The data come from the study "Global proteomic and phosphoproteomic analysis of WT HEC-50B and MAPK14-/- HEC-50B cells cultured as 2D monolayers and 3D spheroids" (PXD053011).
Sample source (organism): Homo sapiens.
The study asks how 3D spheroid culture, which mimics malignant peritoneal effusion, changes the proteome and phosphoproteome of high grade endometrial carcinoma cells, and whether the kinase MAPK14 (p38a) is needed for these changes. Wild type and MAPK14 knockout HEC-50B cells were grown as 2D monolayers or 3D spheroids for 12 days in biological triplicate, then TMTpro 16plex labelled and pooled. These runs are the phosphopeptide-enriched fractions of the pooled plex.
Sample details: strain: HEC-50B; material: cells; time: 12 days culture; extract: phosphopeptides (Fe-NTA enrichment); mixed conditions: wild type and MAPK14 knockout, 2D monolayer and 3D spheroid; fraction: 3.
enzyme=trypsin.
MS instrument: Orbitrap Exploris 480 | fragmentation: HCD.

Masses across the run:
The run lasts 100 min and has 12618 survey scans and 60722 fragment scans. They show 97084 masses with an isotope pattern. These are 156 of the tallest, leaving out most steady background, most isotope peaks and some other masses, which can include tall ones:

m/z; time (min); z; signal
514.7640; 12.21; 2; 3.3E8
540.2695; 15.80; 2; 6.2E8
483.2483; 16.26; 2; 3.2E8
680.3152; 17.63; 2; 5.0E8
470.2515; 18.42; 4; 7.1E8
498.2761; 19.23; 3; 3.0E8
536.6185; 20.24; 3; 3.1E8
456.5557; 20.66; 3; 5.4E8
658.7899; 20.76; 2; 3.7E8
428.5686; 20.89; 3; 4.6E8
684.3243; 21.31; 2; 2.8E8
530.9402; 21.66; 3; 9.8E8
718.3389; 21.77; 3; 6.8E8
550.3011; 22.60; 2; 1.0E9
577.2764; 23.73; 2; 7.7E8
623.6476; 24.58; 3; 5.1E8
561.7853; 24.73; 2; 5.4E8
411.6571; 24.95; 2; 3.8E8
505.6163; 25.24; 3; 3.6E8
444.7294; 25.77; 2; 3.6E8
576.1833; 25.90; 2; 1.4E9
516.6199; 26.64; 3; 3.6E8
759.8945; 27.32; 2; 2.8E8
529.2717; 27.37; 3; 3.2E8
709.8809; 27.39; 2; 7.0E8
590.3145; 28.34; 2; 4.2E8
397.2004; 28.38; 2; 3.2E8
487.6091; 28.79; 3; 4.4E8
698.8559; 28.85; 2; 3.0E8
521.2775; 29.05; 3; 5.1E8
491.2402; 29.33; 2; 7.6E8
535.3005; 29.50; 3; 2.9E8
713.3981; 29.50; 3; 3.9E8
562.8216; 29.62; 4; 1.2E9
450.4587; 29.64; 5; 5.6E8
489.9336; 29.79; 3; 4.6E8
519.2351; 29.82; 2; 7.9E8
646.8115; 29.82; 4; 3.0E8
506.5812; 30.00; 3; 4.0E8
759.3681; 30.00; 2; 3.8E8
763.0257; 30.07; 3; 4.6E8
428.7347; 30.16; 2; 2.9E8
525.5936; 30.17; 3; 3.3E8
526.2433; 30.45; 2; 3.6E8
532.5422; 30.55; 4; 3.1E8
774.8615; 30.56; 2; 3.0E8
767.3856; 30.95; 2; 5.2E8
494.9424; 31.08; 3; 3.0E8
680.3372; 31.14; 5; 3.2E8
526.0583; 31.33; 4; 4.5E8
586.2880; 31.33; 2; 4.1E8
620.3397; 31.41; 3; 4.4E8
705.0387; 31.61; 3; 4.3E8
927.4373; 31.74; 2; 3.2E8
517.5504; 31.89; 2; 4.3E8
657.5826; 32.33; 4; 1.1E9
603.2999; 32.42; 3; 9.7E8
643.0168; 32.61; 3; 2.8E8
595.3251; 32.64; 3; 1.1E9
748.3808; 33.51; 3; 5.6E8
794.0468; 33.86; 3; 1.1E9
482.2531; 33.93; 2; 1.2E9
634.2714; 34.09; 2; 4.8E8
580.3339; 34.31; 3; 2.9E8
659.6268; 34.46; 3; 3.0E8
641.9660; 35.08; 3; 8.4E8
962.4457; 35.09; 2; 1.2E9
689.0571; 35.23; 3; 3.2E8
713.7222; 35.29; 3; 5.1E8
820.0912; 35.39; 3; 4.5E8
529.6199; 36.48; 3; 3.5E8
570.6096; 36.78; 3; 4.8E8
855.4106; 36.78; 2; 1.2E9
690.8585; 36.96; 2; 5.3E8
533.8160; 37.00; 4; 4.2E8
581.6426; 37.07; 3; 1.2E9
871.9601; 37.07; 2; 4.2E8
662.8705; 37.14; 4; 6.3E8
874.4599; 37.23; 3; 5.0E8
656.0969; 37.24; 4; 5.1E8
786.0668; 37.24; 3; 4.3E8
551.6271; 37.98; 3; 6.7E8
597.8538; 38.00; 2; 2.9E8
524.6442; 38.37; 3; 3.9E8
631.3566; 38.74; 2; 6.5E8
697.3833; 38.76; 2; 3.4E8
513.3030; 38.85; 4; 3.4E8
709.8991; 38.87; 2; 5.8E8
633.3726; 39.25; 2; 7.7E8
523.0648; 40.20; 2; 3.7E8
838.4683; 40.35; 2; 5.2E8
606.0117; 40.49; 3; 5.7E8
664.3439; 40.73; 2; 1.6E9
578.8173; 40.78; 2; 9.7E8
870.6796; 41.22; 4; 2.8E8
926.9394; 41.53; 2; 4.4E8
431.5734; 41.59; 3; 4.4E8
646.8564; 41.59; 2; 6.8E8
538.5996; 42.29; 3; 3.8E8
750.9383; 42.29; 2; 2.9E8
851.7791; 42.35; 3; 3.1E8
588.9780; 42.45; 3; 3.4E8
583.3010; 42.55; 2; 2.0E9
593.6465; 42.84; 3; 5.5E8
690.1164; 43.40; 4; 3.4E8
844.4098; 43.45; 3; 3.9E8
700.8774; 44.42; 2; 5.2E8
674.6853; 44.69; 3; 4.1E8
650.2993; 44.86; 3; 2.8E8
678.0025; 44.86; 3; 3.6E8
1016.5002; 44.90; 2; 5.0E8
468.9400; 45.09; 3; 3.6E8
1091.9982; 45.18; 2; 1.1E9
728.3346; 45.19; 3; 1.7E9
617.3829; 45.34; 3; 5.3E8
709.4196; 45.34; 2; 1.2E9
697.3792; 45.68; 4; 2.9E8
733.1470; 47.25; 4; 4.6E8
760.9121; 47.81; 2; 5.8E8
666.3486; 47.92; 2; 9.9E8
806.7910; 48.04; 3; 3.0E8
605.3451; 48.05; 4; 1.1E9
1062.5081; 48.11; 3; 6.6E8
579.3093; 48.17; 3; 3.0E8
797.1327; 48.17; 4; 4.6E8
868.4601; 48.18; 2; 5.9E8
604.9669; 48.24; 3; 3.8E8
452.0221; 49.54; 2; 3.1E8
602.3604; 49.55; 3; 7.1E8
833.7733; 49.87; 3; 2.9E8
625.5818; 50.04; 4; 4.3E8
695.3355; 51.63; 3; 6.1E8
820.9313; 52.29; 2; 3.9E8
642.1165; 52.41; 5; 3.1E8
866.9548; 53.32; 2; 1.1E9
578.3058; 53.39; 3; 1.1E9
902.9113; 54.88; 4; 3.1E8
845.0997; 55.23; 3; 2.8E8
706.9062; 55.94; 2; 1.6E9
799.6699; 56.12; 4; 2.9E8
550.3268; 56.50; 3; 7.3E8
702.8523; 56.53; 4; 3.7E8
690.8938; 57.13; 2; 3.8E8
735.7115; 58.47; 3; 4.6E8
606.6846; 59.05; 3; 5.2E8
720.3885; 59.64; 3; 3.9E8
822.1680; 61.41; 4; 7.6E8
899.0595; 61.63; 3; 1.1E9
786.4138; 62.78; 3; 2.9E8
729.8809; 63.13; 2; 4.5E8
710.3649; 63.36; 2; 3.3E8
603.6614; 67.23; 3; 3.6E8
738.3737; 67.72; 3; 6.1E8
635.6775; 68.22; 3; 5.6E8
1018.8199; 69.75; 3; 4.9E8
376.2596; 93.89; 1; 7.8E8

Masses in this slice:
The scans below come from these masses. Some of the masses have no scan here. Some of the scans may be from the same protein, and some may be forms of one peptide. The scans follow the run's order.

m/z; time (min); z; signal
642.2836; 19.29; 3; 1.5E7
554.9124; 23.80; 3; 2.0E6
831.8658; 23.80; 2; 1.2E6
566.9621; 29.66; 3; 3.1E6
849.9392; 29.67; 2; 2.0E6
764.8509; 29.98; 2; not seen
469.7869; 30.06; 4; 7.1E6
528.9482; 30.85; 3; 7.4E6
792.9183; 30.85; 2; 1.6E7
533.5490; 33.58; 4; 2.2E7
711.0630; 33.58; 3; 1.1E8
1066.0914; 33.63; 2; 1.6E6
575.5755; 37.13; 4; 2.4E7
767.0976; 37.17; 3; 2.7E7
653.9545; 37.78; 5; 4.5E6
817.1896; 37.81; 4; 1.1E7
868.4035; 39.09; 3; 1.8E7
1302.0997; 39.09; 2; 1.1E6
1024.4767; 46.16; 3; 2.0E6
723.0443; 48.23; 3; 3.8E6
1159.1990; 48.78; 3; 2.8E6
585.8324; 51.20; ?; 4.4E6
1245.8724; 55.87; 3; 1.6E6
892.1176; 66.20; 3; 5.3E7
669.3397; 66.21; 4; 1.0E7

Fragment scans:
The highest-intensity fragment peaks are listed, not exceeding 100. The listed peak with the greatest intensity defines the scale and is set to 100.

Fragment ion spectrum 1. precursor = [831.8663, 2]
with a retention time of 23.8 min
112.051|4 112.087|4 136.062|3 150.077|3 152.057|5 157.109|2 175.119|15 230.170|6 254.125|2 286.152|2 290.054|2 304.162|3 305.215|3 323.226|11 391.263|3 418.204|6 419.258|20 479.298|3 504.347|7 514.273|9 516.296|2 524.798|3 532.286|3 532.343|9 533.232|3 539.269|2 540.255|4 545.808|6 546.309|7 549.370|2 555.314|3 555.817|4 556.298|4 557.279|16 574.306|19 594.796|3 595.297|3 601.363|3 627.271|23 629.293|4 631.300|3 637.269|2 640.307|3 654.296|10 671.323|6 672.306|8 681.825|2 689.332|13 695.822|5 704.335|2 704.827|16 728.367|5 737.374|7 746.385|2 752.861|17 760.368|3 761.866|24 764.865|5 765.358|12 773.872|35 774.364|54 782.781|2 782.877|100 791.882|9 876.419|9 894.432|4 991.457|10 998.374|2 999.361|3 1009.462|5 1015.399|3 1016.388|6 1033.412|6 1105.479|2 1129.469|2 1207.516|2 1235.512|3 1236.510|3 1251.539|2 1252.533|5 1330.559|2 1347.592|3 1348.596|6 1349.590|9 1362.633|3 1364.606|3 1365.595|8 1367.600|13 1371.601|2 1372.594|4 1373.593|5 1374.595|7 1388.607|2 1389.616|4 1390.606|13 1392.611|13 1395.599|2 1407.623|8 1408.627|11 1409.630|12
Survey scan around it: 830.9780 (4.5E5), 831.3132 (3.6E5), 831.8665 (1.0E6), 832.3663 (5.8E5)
Plausible peptides:
* [TMTpro]-NIS[Phospho]C[Carbamidomethyl]DDNRER, probability 99%
What each peak is:
- 175.119: y1+
- 304.162: y2+
- 574.306: y4+
- 689.332: y5+
- 419.258: b1+
- 532.343: b2+
- 157.109: y1-H2O+
- 286.152: y2-H2O+
- 556.298: y4-H2O+
- 557.279: y4-NH3+
- 671.323: y5-H2O+
- 672.306: y5-NH3+
- 1033.412: y8-H3PO4+
- 601.363: b3-H3PO4+
- 876.419: b5-H3PO4+
- 991.457: b6-H3PO4+
- 631.300: b8-H3PO4++
- 695.822: b9-H3PO4++
- 391.263: a1+
- 504.347: a2+
- 782.877: precursor-H3PO4++
- 112.087: immonium R-NH3
- 305.215: whole tag

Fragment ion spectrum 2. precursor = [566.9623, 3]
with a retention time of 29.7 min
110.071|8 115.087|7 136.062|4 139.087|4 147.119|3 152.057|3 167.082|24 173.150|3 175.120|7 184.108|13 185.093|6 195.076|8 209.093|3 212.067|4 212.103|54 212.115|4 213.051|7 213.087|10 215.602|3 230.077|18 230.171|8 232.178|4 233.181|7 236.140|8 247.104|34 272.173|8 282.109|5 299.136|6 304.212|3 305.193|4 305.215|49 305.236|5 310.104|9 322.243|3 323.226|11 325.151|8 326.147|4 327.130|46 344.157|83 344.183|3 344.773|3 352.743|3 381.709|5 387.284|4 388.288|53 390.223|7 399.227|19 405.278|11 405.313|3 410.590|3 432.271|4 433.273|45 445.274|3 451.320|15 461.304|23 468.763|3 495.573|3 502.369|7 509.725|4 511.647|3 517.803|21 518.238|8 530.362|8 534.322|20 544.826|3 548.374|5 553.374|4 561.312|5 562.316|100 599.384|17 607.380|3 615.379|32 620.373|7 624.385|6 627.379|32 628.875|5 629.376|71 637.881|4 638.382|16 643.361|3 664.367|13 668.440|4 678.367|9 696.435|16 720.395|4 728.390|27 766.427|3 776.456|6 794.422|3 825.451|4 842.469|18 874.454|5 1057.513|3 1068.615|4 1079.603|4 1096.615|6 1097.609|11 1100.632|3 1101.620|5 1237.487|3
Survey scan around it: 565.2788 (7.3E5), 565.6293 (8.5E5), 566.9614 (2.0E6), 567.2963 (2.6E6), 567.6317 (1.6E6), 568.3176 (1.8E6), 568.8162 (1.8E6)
Plausible peptides:
* [TMTpro]-QEPS[Phospho]PK[TMTpro]PNN, probability 99%
What each peak is:
- 247.104: y2+
- 344.157: y3+
- 776.456: y4+
- 433.273: b1+
- 562.316: b2+
- 678.367: b6++
- 230.077: y2-NH3+
- 326.147: y3-H2O+
- 327.130: y3-NH3+
- 728.390: b4-H3PO4+
- 825.451: b5-H3PO4+
- 629.376: b6-H3PO4++
- 405.278: a1+
- 534.322: a2+
- 305.215: whole tag

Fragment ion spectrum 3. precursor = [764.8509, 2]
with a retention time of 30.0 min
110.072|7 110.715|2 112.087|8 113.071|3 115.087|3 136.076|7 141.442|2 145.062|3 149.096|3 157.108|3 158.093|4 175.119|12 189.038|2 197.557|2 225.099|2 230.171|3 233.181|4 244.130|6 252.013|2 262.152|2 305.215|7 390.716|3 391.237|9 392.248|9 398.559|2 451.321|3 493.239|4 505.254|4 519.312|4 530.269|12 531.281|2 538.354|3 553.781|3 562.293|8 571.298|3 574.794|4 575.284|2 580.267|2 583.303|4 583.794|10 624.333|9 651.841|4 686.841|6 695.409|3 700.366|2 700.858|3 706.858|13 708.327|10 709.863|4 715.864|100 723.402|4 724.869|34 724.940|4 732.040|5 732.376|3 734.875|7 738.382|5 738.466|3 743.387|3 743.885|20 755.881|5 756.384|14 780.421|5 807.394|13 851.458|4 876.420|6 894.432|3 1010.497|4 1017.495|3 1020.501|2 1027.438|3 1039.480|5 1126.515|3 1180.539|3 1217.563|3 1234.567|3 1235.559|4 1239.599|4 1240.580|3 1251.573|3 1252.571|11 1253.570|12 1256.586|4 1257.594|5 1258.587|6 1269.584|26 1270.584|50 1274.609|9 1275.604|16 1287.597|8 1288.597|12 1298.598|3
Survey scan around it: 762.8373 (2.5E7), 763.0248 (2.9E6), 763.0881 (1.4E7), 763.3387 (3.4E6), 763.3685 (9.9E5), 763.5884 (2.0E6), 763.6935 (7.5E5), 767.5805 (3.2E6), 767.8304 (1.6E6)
Plausible peptides:
* [TMTpro]-SYS[Phospho]VGASGSSSR, probability 98%
What each peak is:
- 175.119: y1+
- 262.152: y2+
- 493.239: y5+
- 580.267: y6+
- 708.327: y8+
- 807.394: y9+
- 392.248: b1+
- 1180.539: b9+
- 157.108: y1-H2O+
- 158.093: y1-NH3+
- 876.420: y10-H3PO4+
- 1039.480: y11-H3PO4+
- 624.333: b3-H3PO4+
- 723.402: b4-H3PO4+
- 780.421: b5-H3PO4+
- 851.458: b6-H3PO4+
- 715.864: precursor-H3PO4++
- 112.087: immonium R-NH3
- 136.076: immonium Y
- 305.215: whole tag

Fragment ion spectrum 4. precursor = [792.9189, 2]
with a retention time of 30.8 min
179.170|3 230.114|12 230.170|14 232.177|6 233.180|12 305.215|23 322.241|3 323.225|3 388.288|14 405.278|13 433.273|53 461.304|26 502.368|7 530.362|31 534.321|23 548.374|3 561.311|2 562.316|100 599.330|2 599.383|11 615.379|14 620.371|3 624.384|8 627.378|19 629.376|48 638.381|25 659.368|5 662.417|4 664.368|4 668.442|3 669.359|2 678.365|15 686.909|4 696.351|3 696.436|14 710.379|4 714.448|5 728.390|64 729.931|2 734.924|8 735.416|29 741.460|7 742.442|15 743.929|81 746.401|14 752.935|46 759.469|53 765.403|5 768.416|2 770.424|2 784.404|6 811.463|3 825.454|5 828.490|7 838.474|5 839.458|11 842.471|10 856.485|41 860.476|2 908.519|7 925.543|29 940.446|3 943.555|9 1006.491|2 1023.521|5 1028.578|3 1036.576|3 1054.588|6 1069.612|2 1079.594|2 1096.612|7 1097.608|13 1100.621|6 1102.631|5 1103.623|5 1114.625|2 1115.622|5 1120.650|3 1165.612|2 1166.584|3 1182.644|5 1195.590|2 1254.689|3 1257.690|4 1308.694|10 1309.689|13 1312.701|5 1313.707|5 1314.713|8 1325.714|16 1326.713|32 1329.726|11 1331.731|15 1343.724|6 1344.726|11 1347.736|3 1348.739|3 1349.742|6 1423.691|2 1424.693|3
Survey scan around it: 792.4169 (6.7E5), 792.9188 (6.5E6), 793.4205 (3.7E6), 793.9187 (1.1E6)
Against scan 2, this peptide measures about 114.04 Da lighter. The peaks in common include scan 2's b1+, b2+ and b6++. Shifted by that mass: scan 2's y3+ to 230.114 (y2+ here), y4+ to 662.417 (y3+ here).
Plausible peptides:
* [TMTpro]-QEPS[Phospho]PK[TMTpro]PN, probability 99%
What each peak is:
- 230.114: y2+
- 662.417: y3+
- 759.469: y4+
- 1023.521: y6+
- 433.273: b1+
- 562.316: b2+
- 659.368: b3+
- 678.365: b6++
- 741.460: y4-H2O+
- 742.442: y4-NH3+
- 828.490: y5-H3PO4+
- 925.543: y6-H3PO4+
- 1006.491: y6-NH3+
- 1054.588: y7-H3PO4+
- 728.390: b4-H3PO4+
- 629.376: b6-H3PO4++
- 669.359: b6-H2O++
- 405.278: a1+
- 534.321: a2+
- 743.929: precursor-H3PO4++
- 784.404: precursor-NH3++
- 502.368: PK[TMTpro]-CO internal
- 530.362: PK[TMTpro] internal
- 305.215: whole tag

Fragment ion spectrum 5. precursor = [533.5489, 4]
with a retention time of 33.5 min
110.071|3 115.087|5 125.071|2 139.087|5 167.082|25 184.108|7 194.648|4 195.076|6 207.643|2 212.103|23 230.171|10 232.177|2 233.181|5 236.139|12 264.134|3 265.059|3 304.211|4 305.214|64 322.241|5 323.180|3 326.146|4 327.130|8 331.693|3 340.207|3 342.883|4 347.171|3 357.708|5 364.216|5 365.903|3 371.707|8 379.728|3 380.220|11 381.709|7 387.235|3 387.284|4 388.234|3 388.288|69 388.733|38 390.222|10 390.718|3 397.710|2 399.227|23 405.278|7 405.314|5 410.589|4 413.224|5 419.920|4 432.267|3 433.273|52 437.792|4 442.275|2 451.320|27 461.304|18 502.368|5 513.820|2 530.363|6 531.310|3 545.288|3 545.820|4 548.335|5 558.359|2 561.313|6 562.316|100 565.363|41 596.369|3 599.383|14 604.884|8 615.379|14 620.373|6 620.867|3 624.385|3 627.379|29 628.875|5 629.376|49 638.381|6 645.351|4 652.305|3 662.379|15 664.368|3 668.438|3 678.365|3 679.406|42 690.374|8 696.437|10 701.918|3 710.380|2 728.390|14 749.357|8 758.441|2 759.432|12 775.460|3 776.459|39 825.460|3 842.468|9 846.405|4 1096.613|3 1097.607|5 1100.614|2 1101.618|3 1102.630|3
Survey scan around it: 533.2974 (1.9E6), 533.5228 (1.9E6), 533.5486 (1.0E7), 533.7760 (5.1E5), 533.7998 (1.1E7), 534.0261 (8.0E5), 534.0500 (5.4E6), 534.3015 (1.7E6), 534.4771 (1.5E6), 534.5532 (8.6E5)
Against scan 2, the neutral mass is about 432.30 Da heavier. Recurring here: scan 2's b1+, b2+ and b6++. Shifted by that mass: scan 2's y2+ to 679.406 (y3+ here), y3+ to 776.459 (y4+ here).
Plausible peptides:
* [TMTpro]-QEPS[Phospho]PK[TMTpro]PNNK[TMTpro], probability 99%
What each peak is:
- 451.320: y1+
- 565.363: y2+
- 679.406: y3+
- 340.207: y3++
- 776.459: y4+
- 388.733: y4++
- 604.884: y5++
- 433.273: b1+
- 562.316: b2+
- 678.365: b6++
- 548.335: y2-NH3+
- 662.379: y3-NH3+
- 331.693: y3-NH3++
- 759.432: y4-NH3+
- 380.220: y4-NH3++
- 596.369: y5-NH3++
- 545.288: b2-NH3+
- 728.390: b4-H3PO4+
- 629.376: b6-H3PO4++
- 405.278: a1+
- 184.108: PN-CO internal
- 212.103: PN internal
- 265.059: PS[Phospho] internal
- 326.146: PNN internal
- 502.368: PK[TMTpro]-CO internal
- 530.363: PK[TMTpro] internal
- 305.214: whole tag

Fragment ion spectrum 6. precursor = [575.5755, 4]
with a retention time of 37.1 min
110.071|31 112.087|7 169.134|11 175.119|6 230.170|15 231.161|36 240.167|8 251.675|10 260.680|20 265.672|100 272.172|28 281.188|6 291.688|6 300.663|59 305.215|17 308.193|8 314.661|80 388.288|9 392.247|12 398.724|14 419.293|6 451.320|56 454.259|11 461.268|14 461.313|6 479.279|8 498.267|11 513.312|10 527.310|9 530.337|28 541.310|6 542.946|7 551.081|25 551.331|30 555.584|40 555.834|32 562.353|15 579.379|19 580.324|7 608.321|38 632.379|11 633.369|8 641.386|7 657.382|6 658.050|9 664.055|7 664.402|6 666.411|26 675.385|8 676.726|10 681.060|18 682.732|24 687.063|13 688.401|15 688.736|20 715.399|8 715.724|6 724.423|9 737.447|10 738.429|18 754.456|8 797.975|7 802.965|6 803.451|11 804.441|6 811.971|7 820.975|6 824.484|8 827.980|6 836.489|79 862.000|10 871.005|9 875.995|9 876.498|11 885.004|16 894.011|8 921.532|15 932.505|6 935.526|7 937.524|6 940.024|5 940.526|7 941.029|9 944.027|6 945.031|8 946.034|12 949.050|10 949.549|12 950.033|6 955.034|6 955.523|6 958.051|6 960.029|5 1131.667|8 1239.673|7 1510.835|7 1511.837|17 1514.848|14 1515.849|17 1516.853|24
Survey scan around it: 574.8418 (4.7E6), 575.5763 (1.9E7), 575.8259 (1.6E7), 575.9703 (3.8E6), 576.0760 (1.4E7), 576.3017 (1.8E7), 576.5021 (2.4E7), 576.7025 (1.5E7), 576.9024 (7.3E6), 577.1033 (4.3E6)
Plausible peptides:
* [TMTpro]-RS[Phospho]PVSTRPLPSASQK[TMTpro], probability 99%
What each peak is:
- 451.320: y1+
- 579.379: y2+
- 666.411: y3+
- 737.447: y4+
- 824.484: y5+
- 921.532: y6+
- 461.268: y6++
- 1131.667: y8+
- 738.429: y11++
- 836.489: y13++
- 461.313: b1+
- 231.161: b1++
- 314.661: b2++
- 562.353: y2-NH3+
- 827.980: y13-NH3++
- 871.005: y14-H3PO4++
- 530.337: b2-H3PO4+
- 265.672: b2-H3PO4++
- 811.971: b13-H3PO4++
- 875.995: b14-H3PO4++
- 551.081: precursor-H3PO4++++
- 541.310: PVSTR internal
- 112.087: immonium R-NH3
- 305.215: whole tag
- 551.331: precursor-H3PO4++++ isotope
- 876.498: b14-H3PO4++ isotope

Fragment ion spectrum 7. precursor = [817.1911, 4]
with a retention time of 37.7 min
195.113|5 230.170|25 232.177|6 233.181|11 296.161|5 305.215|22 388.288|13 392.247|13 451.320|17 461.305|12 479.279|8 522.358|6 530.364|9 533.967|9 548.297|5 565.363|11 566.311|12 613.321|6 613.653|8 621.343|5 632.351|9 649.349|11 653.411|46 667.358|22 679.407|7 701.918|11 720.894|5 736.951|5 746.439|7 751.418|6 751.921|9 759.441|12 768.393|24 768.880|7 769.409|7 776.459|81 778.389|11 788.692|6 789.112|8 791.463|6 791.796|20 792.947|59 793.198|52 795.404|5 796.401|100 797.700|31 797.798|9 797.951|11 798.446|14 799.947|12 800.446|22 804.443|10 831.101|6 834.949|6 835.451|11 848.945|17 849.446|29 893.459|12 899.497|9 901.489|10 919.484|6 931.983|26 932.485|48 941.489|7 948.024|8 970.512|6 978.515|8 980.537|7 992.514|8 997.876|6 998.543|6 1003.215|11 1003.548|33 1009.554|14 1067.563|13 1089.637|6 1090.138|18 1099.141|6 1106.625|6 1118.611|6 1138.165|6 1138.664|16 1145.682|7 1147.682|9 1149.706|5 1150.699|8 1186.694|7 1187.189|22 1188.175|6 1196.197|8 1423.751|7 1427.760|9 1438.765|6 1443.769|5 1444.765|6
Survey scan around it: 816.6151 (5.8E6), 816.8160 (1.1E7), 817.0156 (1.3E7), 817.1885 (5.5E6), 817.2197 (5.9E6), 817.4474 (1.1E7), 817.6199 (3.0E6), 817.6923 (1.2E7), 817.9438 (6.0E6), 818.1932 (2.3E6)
Relative to scan 5, this peptide measures about 1134.57 Da heavier. The peaks in common include scan 5's y1+, y2+, y3+ and y4+.
Plausible peptides:
* [TMTpro]-SSSTEPPPPVRQEPS[Phospho]PK[TMTpro]PNNK[TMTpro], probability 99%
What each peak is:
- 451.320: y1+
- 565.363: y2+
- 679.407: y3+
- 776.459: y4+
- 653.411: y6++
- 392.247: b1+
- 479.279: b2+
- 566.311: b3+
- 667.358: b4+
- 796.401: b5+
- 893.459: b6+
- 848.945: b13++
- 1089.637: y14-H3PO4++
- 1138.165: y15-H3PO4++
- 1186.694: y16-H3PO4++
- 548.297: b3-H2O+
- 649.349: b4-H2O+
- 778.389: b5-H2O+
- 931.983: b15-H3PO4++
- 305.215: whole tag
- 849.446: b13++ isotope
- 932.485: b15-H3PO4++ isotope

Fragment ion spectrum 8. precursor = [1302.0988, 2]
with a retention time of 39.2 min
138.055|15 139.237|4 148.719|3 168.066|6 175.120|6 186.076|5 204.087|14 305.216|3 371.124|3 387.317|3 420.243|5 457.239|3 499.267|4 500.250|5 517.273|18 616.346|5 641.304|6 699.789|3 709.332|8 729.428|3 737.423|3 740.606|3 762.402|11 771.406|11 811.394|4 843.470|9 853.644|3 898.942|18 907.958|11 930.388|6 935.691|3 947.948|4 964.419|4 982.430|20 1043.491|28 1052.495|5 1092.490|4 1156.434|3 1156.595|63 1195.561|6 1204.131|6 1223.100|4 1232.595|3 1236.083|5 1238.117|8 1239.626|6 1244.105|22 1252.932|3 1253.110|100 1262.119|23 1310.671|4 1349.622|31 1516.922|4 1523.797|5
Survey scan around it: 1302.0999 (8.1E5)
Plausible peptides:
* [TMTpro]-DSSDSADGRAT[Phospho]PSENLVPSSAR, probability 98%
What each peak is:
- 175.120: y1+
- 517.273: y5+
- 616.346: y6+
- 729.428: y7+
- 843.470: y8+
- 1156.595: y11+
- 811.394: y15++
- 947.948: y18++
- 420.243: b1+
- 709.332: b4+
- 982.430: b7+
- 1195.561: b9+
- 1092.490: b18++
- 499.267: y5-H2O+
- 500.250: y5-NH3+
- 1239.626: y12-H3PO4+
- 1310.671: y13-H3PO4+
- 1523.797: y15-H3PO4+
- 762.402: y15-H3PO4++
- 898.942: y18-H3PO4++
- 964.419: b7-H2O+
- 1349.622: b11-H3PO4+
- 1043.491: b18-H3PO4++
- 1253.110: precursor-H3PO4++
- 305.216: whole tag

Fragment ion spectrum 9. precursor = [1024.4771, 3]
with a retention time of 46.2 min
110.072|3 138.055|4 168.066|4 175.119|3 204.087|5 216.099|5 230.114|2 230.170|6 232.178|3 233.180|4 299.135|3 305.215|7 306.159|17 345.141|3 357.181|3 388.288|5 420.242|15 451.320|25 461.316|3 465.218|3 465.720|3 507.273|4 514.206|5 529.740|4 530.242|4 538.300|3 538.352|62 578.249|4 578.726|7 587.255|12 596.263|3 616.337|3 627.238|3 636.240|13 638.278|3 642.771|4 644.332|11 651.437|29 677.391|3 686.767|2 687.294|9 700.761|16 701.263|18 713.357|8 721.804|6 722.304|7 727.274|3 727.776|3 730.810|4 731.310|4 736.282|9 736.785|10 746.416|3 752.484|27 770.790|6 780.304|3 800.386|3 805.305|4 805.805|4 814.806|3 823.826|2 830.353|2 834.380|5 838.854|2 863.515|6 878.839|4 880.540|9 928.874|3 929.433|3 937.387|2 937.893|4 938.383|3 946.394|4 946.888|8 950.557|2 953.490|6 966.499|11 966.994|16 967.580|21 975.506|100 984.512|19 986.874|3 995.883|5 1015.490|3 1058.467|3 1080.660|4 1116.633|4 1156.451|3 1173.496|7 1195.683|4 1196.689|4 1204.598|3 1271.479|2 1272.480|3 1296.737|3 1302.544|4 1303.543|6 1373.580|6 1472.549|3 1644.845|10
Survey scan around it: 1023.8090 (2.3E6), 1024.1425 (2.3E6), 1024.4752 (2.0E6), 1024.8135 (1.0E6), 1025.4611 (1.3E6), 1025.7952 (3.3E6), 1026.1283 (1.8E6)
Plausible peptides:
* [TMTpro]-DSHS[Phospho]SEEDEASSQTDLSQTISK[TMTpro] at M+2, probability 90%
* [TMTpro]-DSHSS[Phospho]EEDEASSQTDLSQTISK[TMTpro] at M+2, probability 10%
The doubt is over which residue is modified.
What each peak is, assuming the first:
- 451.320: y1+
- 538.352: y2+
- 651.437: y3+
- 752.484: y4+
- 880.540: y5+
- 967.580: y6+
- 1080.660: y7+
- 1195.683: y8+
- 1296.737: y9+
- 420.242: b1+
- 507.273: b2+
- 644.332: b3+
- 514.206: b6++
- 1156.451: b7+
- 578.726: b7++
- 1271.479: b8+
- 636.240: b8++
- 700.761: b9++
- 736.282: b10++
- 863.515: y5-NH3+
- 950.557: y6-NH3+
- 713.357: b4-H3PO4+
- 357.181: b4-H3PO4++
- 800.386: b5-H3PO4+
- 929.433: b6-H3PO4+
- 465.218: b6-H3PO4++
- 1058.467: b7-H3PO4+
- 529.740: b7-H3PO4++
- 1173.496: b8-H3PO4+
- 587.255: b8-H3PO4++
- 627.238: b8-H2O++
- 1302.544: b9-H3PO4+
- 1373.580: b10-H3PO4+
- 687.294: b10-H3PO4++
- 727.274: b10-H2O++
- 730.810: b11-H3PO4++
- 770.790: b11-H2O++
- 946.394: b15-H3PO4++
- 986.874: b15-NH3++
- 616.337: a3+
- 216.099: SQ internal
- 230.114: QT internal
- 345.141: QTD internal
- 110.072: immonium H
- 305.215: whole tag
- 465.720: b6-H3PO4++ isotope
- 530.242: b7-H3PO4++ isotope
- 701.263: b9++ isotope
- 727.776: b10-H2O++ isotope
- 731.310: b11-H3PO4++ isotope
- 736.785: b10++ isotope
- 946.888: b15-H3PO4++ isotope
- 1196.689: y8+ isotope
- 1272.480: b8+ isotope
- 1303.543: b9-H3PO4+ isotope

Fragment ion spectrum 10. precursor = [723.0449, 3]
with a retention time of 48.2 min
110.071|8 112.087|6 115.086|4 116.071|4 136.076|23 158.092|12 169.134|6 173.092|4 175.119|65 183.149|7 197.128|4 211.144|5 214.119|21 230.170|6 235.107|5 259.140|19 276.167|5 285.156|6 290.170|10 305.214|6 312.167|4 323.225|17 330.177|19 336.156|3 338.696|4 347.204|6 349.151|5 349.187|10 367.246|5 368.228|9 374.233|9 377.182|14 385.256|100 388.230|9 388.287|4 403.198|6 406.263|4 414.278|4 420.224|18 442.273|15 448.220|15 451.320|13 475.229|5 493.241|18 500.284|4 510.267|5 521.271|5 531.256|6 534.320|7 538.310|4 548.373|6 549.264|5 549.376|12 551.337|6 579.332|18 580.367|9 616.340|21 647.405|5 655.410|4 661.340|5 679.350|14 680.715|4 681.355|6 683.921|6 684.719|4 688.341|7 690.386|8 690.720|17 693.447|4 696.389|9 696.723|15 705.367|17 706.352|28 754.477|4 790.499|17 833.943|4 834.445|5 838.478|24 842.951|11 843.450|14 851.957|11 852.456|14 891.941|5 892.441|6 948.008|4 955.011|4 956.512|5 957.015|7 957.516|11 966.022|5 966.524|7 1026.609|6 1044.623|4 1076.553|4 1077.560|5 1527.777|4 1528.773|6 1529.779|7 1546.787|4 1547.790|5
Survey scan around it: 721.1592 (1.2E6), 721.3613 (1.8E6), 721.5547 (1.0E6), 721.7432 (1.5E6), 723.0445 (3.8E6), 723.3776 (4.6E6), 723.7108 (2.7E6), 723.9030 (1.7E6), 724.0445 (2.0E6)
Plausible peptides:
* [TMTpro]-TQLSQGRSS[Phospho]PQLDPLR, probability 85%
* [TMTpro]-TQLSQGRS[Phospho]SPQLDPLR, probability 15%
The doubt is over which residue is modified.
What each peak is, assuming the first:
- 175.119: y1+
- 385.256: y3+
- 500.284: y4+
- 838.478: y7+
- 406.263: b1+
- 534.320: b2+
- 647.405: b3+
- 538.310: b7++
- 891.941: b13++
- 158.092: y1-NH3+
- 367.246: y3-H2O+
- 368.228: y3-NH3+
- 616.340: b9-H3PO4++
- 842.951: b13-H3PO4++
- 690.386: precursor-H3PO4+++
- 112.087: immonium R-NH3
- 305.214: whole tag
- 690.720: precursor-H3PO4+++ isotope
- 843.450: b13-H3PO4++ isotope
- 892.441: b13++ isotope

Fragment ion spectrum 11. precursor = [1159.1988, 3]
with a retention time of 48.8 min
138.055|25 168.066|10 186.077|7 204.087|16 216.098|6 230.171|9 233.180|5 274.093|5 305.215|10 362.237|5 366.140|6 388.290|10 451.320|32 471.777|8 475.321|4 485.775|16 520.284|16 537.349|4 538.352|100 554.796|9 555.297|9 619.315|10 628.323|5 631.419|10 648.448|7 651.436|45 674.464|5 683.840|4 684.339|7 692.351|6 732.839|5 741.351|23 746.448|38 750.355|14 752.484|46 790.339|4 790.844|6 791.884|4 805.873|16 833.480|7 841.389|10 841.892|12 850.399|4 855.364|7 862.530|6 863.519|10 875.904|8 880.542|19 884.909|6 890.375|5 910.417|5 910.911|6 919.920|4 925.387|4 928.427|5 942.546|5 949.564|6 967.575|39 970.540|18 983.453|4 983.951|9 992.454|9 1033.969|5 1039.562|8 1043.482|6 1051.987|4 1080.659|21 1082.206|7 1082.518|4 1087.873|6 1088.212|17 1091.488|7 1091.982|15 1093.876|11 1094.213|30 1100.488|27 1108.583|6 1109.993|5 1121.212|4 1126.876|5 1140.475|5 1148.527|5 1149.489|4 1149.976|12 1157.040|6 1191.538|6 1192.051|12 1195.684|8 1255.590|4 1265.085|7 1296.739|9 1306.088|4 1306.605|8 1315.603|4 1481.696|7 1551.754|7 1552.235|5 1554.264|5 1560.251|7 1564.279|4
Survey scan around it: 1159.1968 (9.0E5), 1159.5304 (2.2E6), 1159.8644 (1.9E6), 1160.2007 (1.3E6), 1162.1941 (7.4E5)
Plausible peptides:
* [TMTpro]-GLRDSHS[Phospho]SEEDEAS[Phospho]SQTDLSQTISK[TMTpro], probability 50%
* [TMTpro]-GLRDSHS[Phospho]SEEDEASS[Phospho]QTDLSQTISK[TMTpro], probability 35%
* [TMTpro]-GLRDSHS[Phospho]S[Phospho]EEDEASSQTDLSQTISK[TMTpro], probability 10%
The doubt is over which residue is modified.
What each peak is, assuming the first:
- 451.320: y1+
- 538.352: y2+
- 651.436: y3+
- 752.484: y4+
- 880.542: y5+
- 967.575: y6+
- 1080.659: y7+
- 1195.684: y8+
- 1296.739: y9+
- 362.237: b1+
- 475.321: b2+
- 631.419: b3+
- 746.448: b4+
- 833.480: b5+
- 970.540: b6+
- 485.775: b6++
- 862.530: y5-H2O+
- 863.519: y5-NH3+
- 949.564: y6-H2O+
- 1039.562: b7-H3PO4+
- 520.284: b7-H3PO4++
- 628.323: b9-H3PO4++
- 750.355: b11-H3PO4++
- 790.339: b11-H2O++
- 850.399: b13-H3PO4++
- 890.375: b13-H2O++
- 1149.489: b18-H3PO4++
- 942.546: a6+
- 216.098: SQ internal
- 305.215: whole tag
- 790.844: b11-H2O++ isotope

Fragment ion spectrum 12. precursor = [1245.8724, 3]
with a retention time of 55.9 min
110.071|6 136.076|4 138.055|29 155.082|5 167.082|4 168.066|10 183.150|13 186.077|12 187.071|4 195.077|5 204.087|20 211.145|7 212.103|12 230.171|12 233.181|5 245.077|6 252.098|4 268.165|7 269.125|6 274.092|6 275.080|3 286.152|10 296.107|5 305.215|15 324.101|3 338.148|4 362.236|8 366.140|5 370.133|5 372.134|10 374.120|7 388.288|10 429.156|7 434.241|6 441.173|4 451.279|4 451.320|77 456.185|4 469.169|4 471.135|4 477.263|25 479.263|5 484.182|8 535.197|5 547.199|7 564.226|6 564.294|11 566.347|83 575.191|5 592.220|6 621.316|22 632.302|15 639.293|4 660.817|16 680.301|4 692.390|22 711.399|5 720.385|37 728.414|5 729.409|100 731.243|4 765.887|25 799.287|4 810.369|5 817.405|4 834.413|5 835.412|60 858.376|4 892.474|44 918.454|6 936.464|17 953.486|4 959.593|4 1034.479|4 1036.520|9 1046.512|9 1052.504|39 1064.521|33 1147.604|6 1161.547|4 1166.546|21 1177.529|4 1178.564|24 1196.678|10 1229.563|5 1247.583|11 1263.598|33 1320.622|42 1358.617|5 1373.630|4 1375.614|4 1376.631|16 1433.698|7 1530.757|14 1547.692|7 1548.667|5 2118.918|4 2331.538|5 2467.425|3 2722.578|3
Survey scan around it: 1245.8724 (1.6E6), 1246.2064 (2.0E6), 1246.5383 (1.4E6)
Plausible peptides:
* [TMTpro]-GDSGVDTQNS[Phospho]EGNADEEDPLGPNC[Carbamidomethyl]YYDK[TMTpro] at M+1, probability 95%
What each peak is:
- 451.320: y1+
- 566.347: y2+
- 729.409: y3+
- 892.474: y4+
- 1052.504: y5+
- 1166.546: y6+
- 1263.598: y7+
- 632.302: y7++
- 1320.622: y8+
- 660.817: y8++
- 1433.698: y9+
- 1530.757: y10+
- 765.887: y10++
- 362.236: b1+
- 477.263: b2+
- 564.294: b3+
- 621.316: b4+
- 720.385: b5+
- 835.412: b6+
- 936.464: b7+
- 1064.521: b8+
- 1178.564: b9+
- 711.399: y3-H2O+
- 817.405: b6-H2O+
- 918.454: b7-H2O+
- 1046.512: b8-H2O+
- 1247.583: b10-H3PO4+
- 1376.631: b11-H3PO4+
- 1547.692: b13-H3PO4+
- 692.390: a5+
- 1036.520: a8+
- 155.082: GP internal
- 183.150: PL-CO internal
- 187.071: EG internal
- 211.145: PL internal
- 212.103: PN internal
- 245.077: DE internal
- 268.165: PLG internal
- 269.125: GPN internal
- 275.080: NC[Carbamidomethyl] internal
- 296.107: C[Carbamidomethyl]Y-CO internal
- 324.101: C[Carbamidomethyl]Y internal
- 372.134: PNC[Carbamidomethyl] internal
- 374.120: DEE internal
- 429.156: GPNC[Carbamidomethyl] internal
- 479.263: PLGPN internal
- 535.197: PNC[Carbamidomethyl]Y internal
- 639.293: PLGPNC[Carbamidomethyl] internal
- 136.076: immonium Y
- 305.215: whole tag

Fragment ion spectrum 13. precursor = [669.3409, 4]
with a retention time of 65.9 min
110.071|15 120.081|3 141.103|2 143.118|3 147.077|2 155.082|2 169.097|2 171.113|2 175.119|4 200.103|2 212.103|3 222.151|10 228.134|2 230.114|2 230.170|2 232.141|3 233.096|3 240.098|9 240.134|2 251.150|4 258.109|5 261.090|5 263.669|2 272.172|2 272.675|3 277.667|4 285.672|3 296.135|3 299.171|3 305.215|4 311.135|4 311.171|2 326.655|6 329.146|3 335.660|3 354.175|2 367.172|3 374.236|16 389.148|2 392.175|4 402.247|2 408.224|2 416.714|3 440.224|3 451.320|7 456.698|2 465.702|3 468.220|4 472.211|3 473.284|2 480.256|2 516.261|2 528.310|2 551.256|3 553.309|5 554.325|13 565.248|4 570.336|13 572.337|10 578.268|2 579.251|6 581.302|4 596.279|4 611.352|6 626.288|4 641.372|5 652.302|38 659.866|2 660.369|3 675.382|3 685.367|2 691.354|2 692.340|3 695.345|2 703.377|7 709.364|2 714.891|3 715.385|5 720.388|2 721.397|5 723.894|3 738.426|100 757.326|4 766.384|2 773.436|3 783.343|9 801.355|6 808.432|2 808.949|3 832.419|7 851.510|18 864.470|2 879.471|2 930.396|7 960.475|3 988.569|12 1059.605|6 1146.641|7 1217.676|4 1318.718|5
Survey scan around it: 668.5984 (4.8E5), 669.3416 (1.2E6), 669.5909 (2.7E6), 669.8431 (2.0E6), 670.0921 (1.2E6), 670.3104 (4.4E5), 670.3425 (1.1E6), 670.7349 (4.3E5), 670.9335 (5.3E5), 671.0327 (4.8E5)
Plausible peptides:
* [TMTpro]-S[Phospho]PTMEQAVQTASAHLPAPAAVGR, probability 99%
What each peak is:
- 175.119: y1+
- 232.141: y2+
- 402.247: y4+
- 473.284: y5+
- 570.336: y6+
- 285.672: y6++
- 641.372: y7+
- 738.426: y8+
- 851.510: y9+
- 988.569: y10+
- 1059.605: y11+
- 1146.641: y12+
- 1217.676: y13+
- 1318.718: y14+
- 659.866: y14++
- 723.894: y15++
- 773.436: y16++
- 808.949: y17++
- 472.211: b1+
- 801.355: b4+
- 930.396: b5+
- 553.309: y6-NH3+
- 721.397: y8-NH3+
- 714.891: y15-H2O++
- 715.385: y15-NH3++
- 864.470: y18-NH3++
- 551.256: b2-H2O+
- 572.337: b3-H3PO4+
- 652.302: b3-H2O+
- 703.377: b4-H3PO4+
- 783.343: b4-H2O+
- 832.419: b5-H3PO4+
- 960.475: b6-H3PO4+
- 141.103: PA-CO internal
- 143.118: AV-CO internal
- 169.097: PA internal
- 171.113: AV internal
- 200.103: QA internal
- 212.103: QT-H2O internal
- 228.134: VQ internal
- 230.114: QT internal
- 233.096: TM internal
- 240.098: EQ-H2O internal
- 240.134: APA internal
- 251.150: HL internal
- 258.109: EQ internal
- 261.090: ME internal
- 296.135: SAH internal
- 299.171: QAV internal
- 311.135: EQA-H2O internal
- 311.171: APAA internal
- 329.146: EQA internal
- 367.172: ASAH internal
- 389.148: MEQ internal
- 408.224: PAPAA internal
- 110.071: immonium H
- 305.215: whole tag
- 660.369: y14++ isotope

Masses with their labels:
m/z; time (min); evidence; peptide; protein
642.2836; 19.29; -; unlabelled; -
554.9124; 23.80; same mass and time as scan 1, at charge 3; [TMTpro]-NIS[Phospho]C[Carbamidomethyl]DDNRER; LSM14A
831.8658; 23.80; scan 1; [TMTpro]-NIS[Phospho]C[Carbamidomethyl]DDNRER; LSM14A
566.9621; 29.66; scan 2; [TMTpro]-QEPS[Phospho]PK[TMTpro]PNN; CPSF7
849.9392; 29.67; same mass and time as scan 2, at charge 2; [TMTpro]-QEPS[Phospho]PK[TMTpro]PNN; CPSF7
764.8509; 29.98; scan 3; [TMTpro]-SYS[Phospho]VGASGSSSR; CPSF7
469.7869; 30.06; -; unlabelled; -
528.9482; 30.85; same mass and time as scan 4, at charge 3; [TMTpro]-QEPS[Phospho]PK[TMTpro]PN; CPSF7
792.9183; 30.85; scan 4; [TMTpro]-QEPS[Phospho]PK[TMTpro]PN; CPSF7
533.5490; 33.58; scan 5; [TMTpro]-QEPS[Phospho]PK[TMTpro]PNNK[TMTpro]; CPSF7
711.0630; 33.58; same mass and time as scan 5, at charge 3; [TMTpro]-QEPS[Phospho]PK[TMTpro]PNNK[TMTpro]; CPSF7
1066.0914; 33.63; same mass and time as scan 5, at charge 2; [TMTpro]-QEPS[Phospho]PK[TMTpro]PNNK[TMTpro]; CPSF7
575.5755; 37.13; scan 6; [TMTpro]-RS[Phospho]PVSTRPLPSASQK[TMTpro]; LSM14A
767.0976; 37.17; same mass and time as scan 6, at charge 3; [TMTpro]-RS[Phospho]PVSTRPLPSASQK[TMTpro]; LSM14A
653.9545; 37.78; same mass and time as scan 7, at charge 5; [TMTpro]-SSSTEPPPPVRQEPS[Phospho]PK[TMTpro]PNNK[TMTpro]; CPSF7
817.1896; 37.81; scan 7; [TMTpro]-SSSTEPPPPVRQEPS[Phospho]PK[TMTpro]PNNK[TMTpro]; CPSF7
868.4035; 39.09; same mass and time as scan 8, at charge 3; [TMTpro]-DSSDSADGRAT[Phospho]PSENLVPSSAR; CPSF7
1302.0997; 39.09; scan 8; [TMTpro]-DSSDSADGRAT[Phospho]PSENLVPSSAR; CPSF7
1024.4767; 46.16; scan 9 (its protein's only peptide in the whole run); [TMTpro]-DSHS[Phospho]SEEDEASSQTDLSQTISK[TMTpro] at M+2 (site uncertain); TOR1AIP1 (rests on one peptide)
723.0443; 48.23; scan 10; [TMTpro]-TQLSQGRSS[Phospho]PQLDPLR (site uncertain); LSM14A
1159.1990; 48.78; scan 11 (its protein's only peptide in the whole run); [TMTpro]-GLRDSHS[Phospho]SEEDEAS[Phospho]SQTDLSQTISK[TMTpro] (site uncertain); TOR1AIP1 (rests on one peptide)
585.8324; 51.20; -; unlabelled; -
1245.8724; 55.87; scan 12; [TMTpro]-GDSGVDTQNS[Phospho]EGNADEEDPLGPNC[Carbamidomethyl]YYDK[TMTpro] at M+1; LSM14A
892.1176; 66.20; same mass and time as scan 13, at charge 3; [TMTpro]-S[Phospho]PTMEQAVQTASAHLPAPAAVGR; LSM14A
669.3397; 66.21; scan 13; [TMTpro]-S[Phospho]PTMEQAVQTASAHLPAPAAVGR; LSM14A

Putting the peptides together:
- Scans 1, 6, 10, 12 and 13: 5 peptides of Protein LSM14 homolog A (LSM14A, Q8ND56). These scans cover residues 175-190, 192-229, 338-365 and 372-381 of its 463 residues.
- Scans 2, 3, 4, 5, 7 and 8: 6 peptides of Cleavage and polyadenylation specificity factor subunit 7 (CPSF7, Q8N684). These scans cover residues 46-66, 193-214 and 407-418 of its 471 residues.
- Scans 9 and 11: 2 peptides of Torsin-1A-interacting protein 1 (TOR1AIP1, Q5JTV8). These scans cover residues 150-174 of its 583 residues.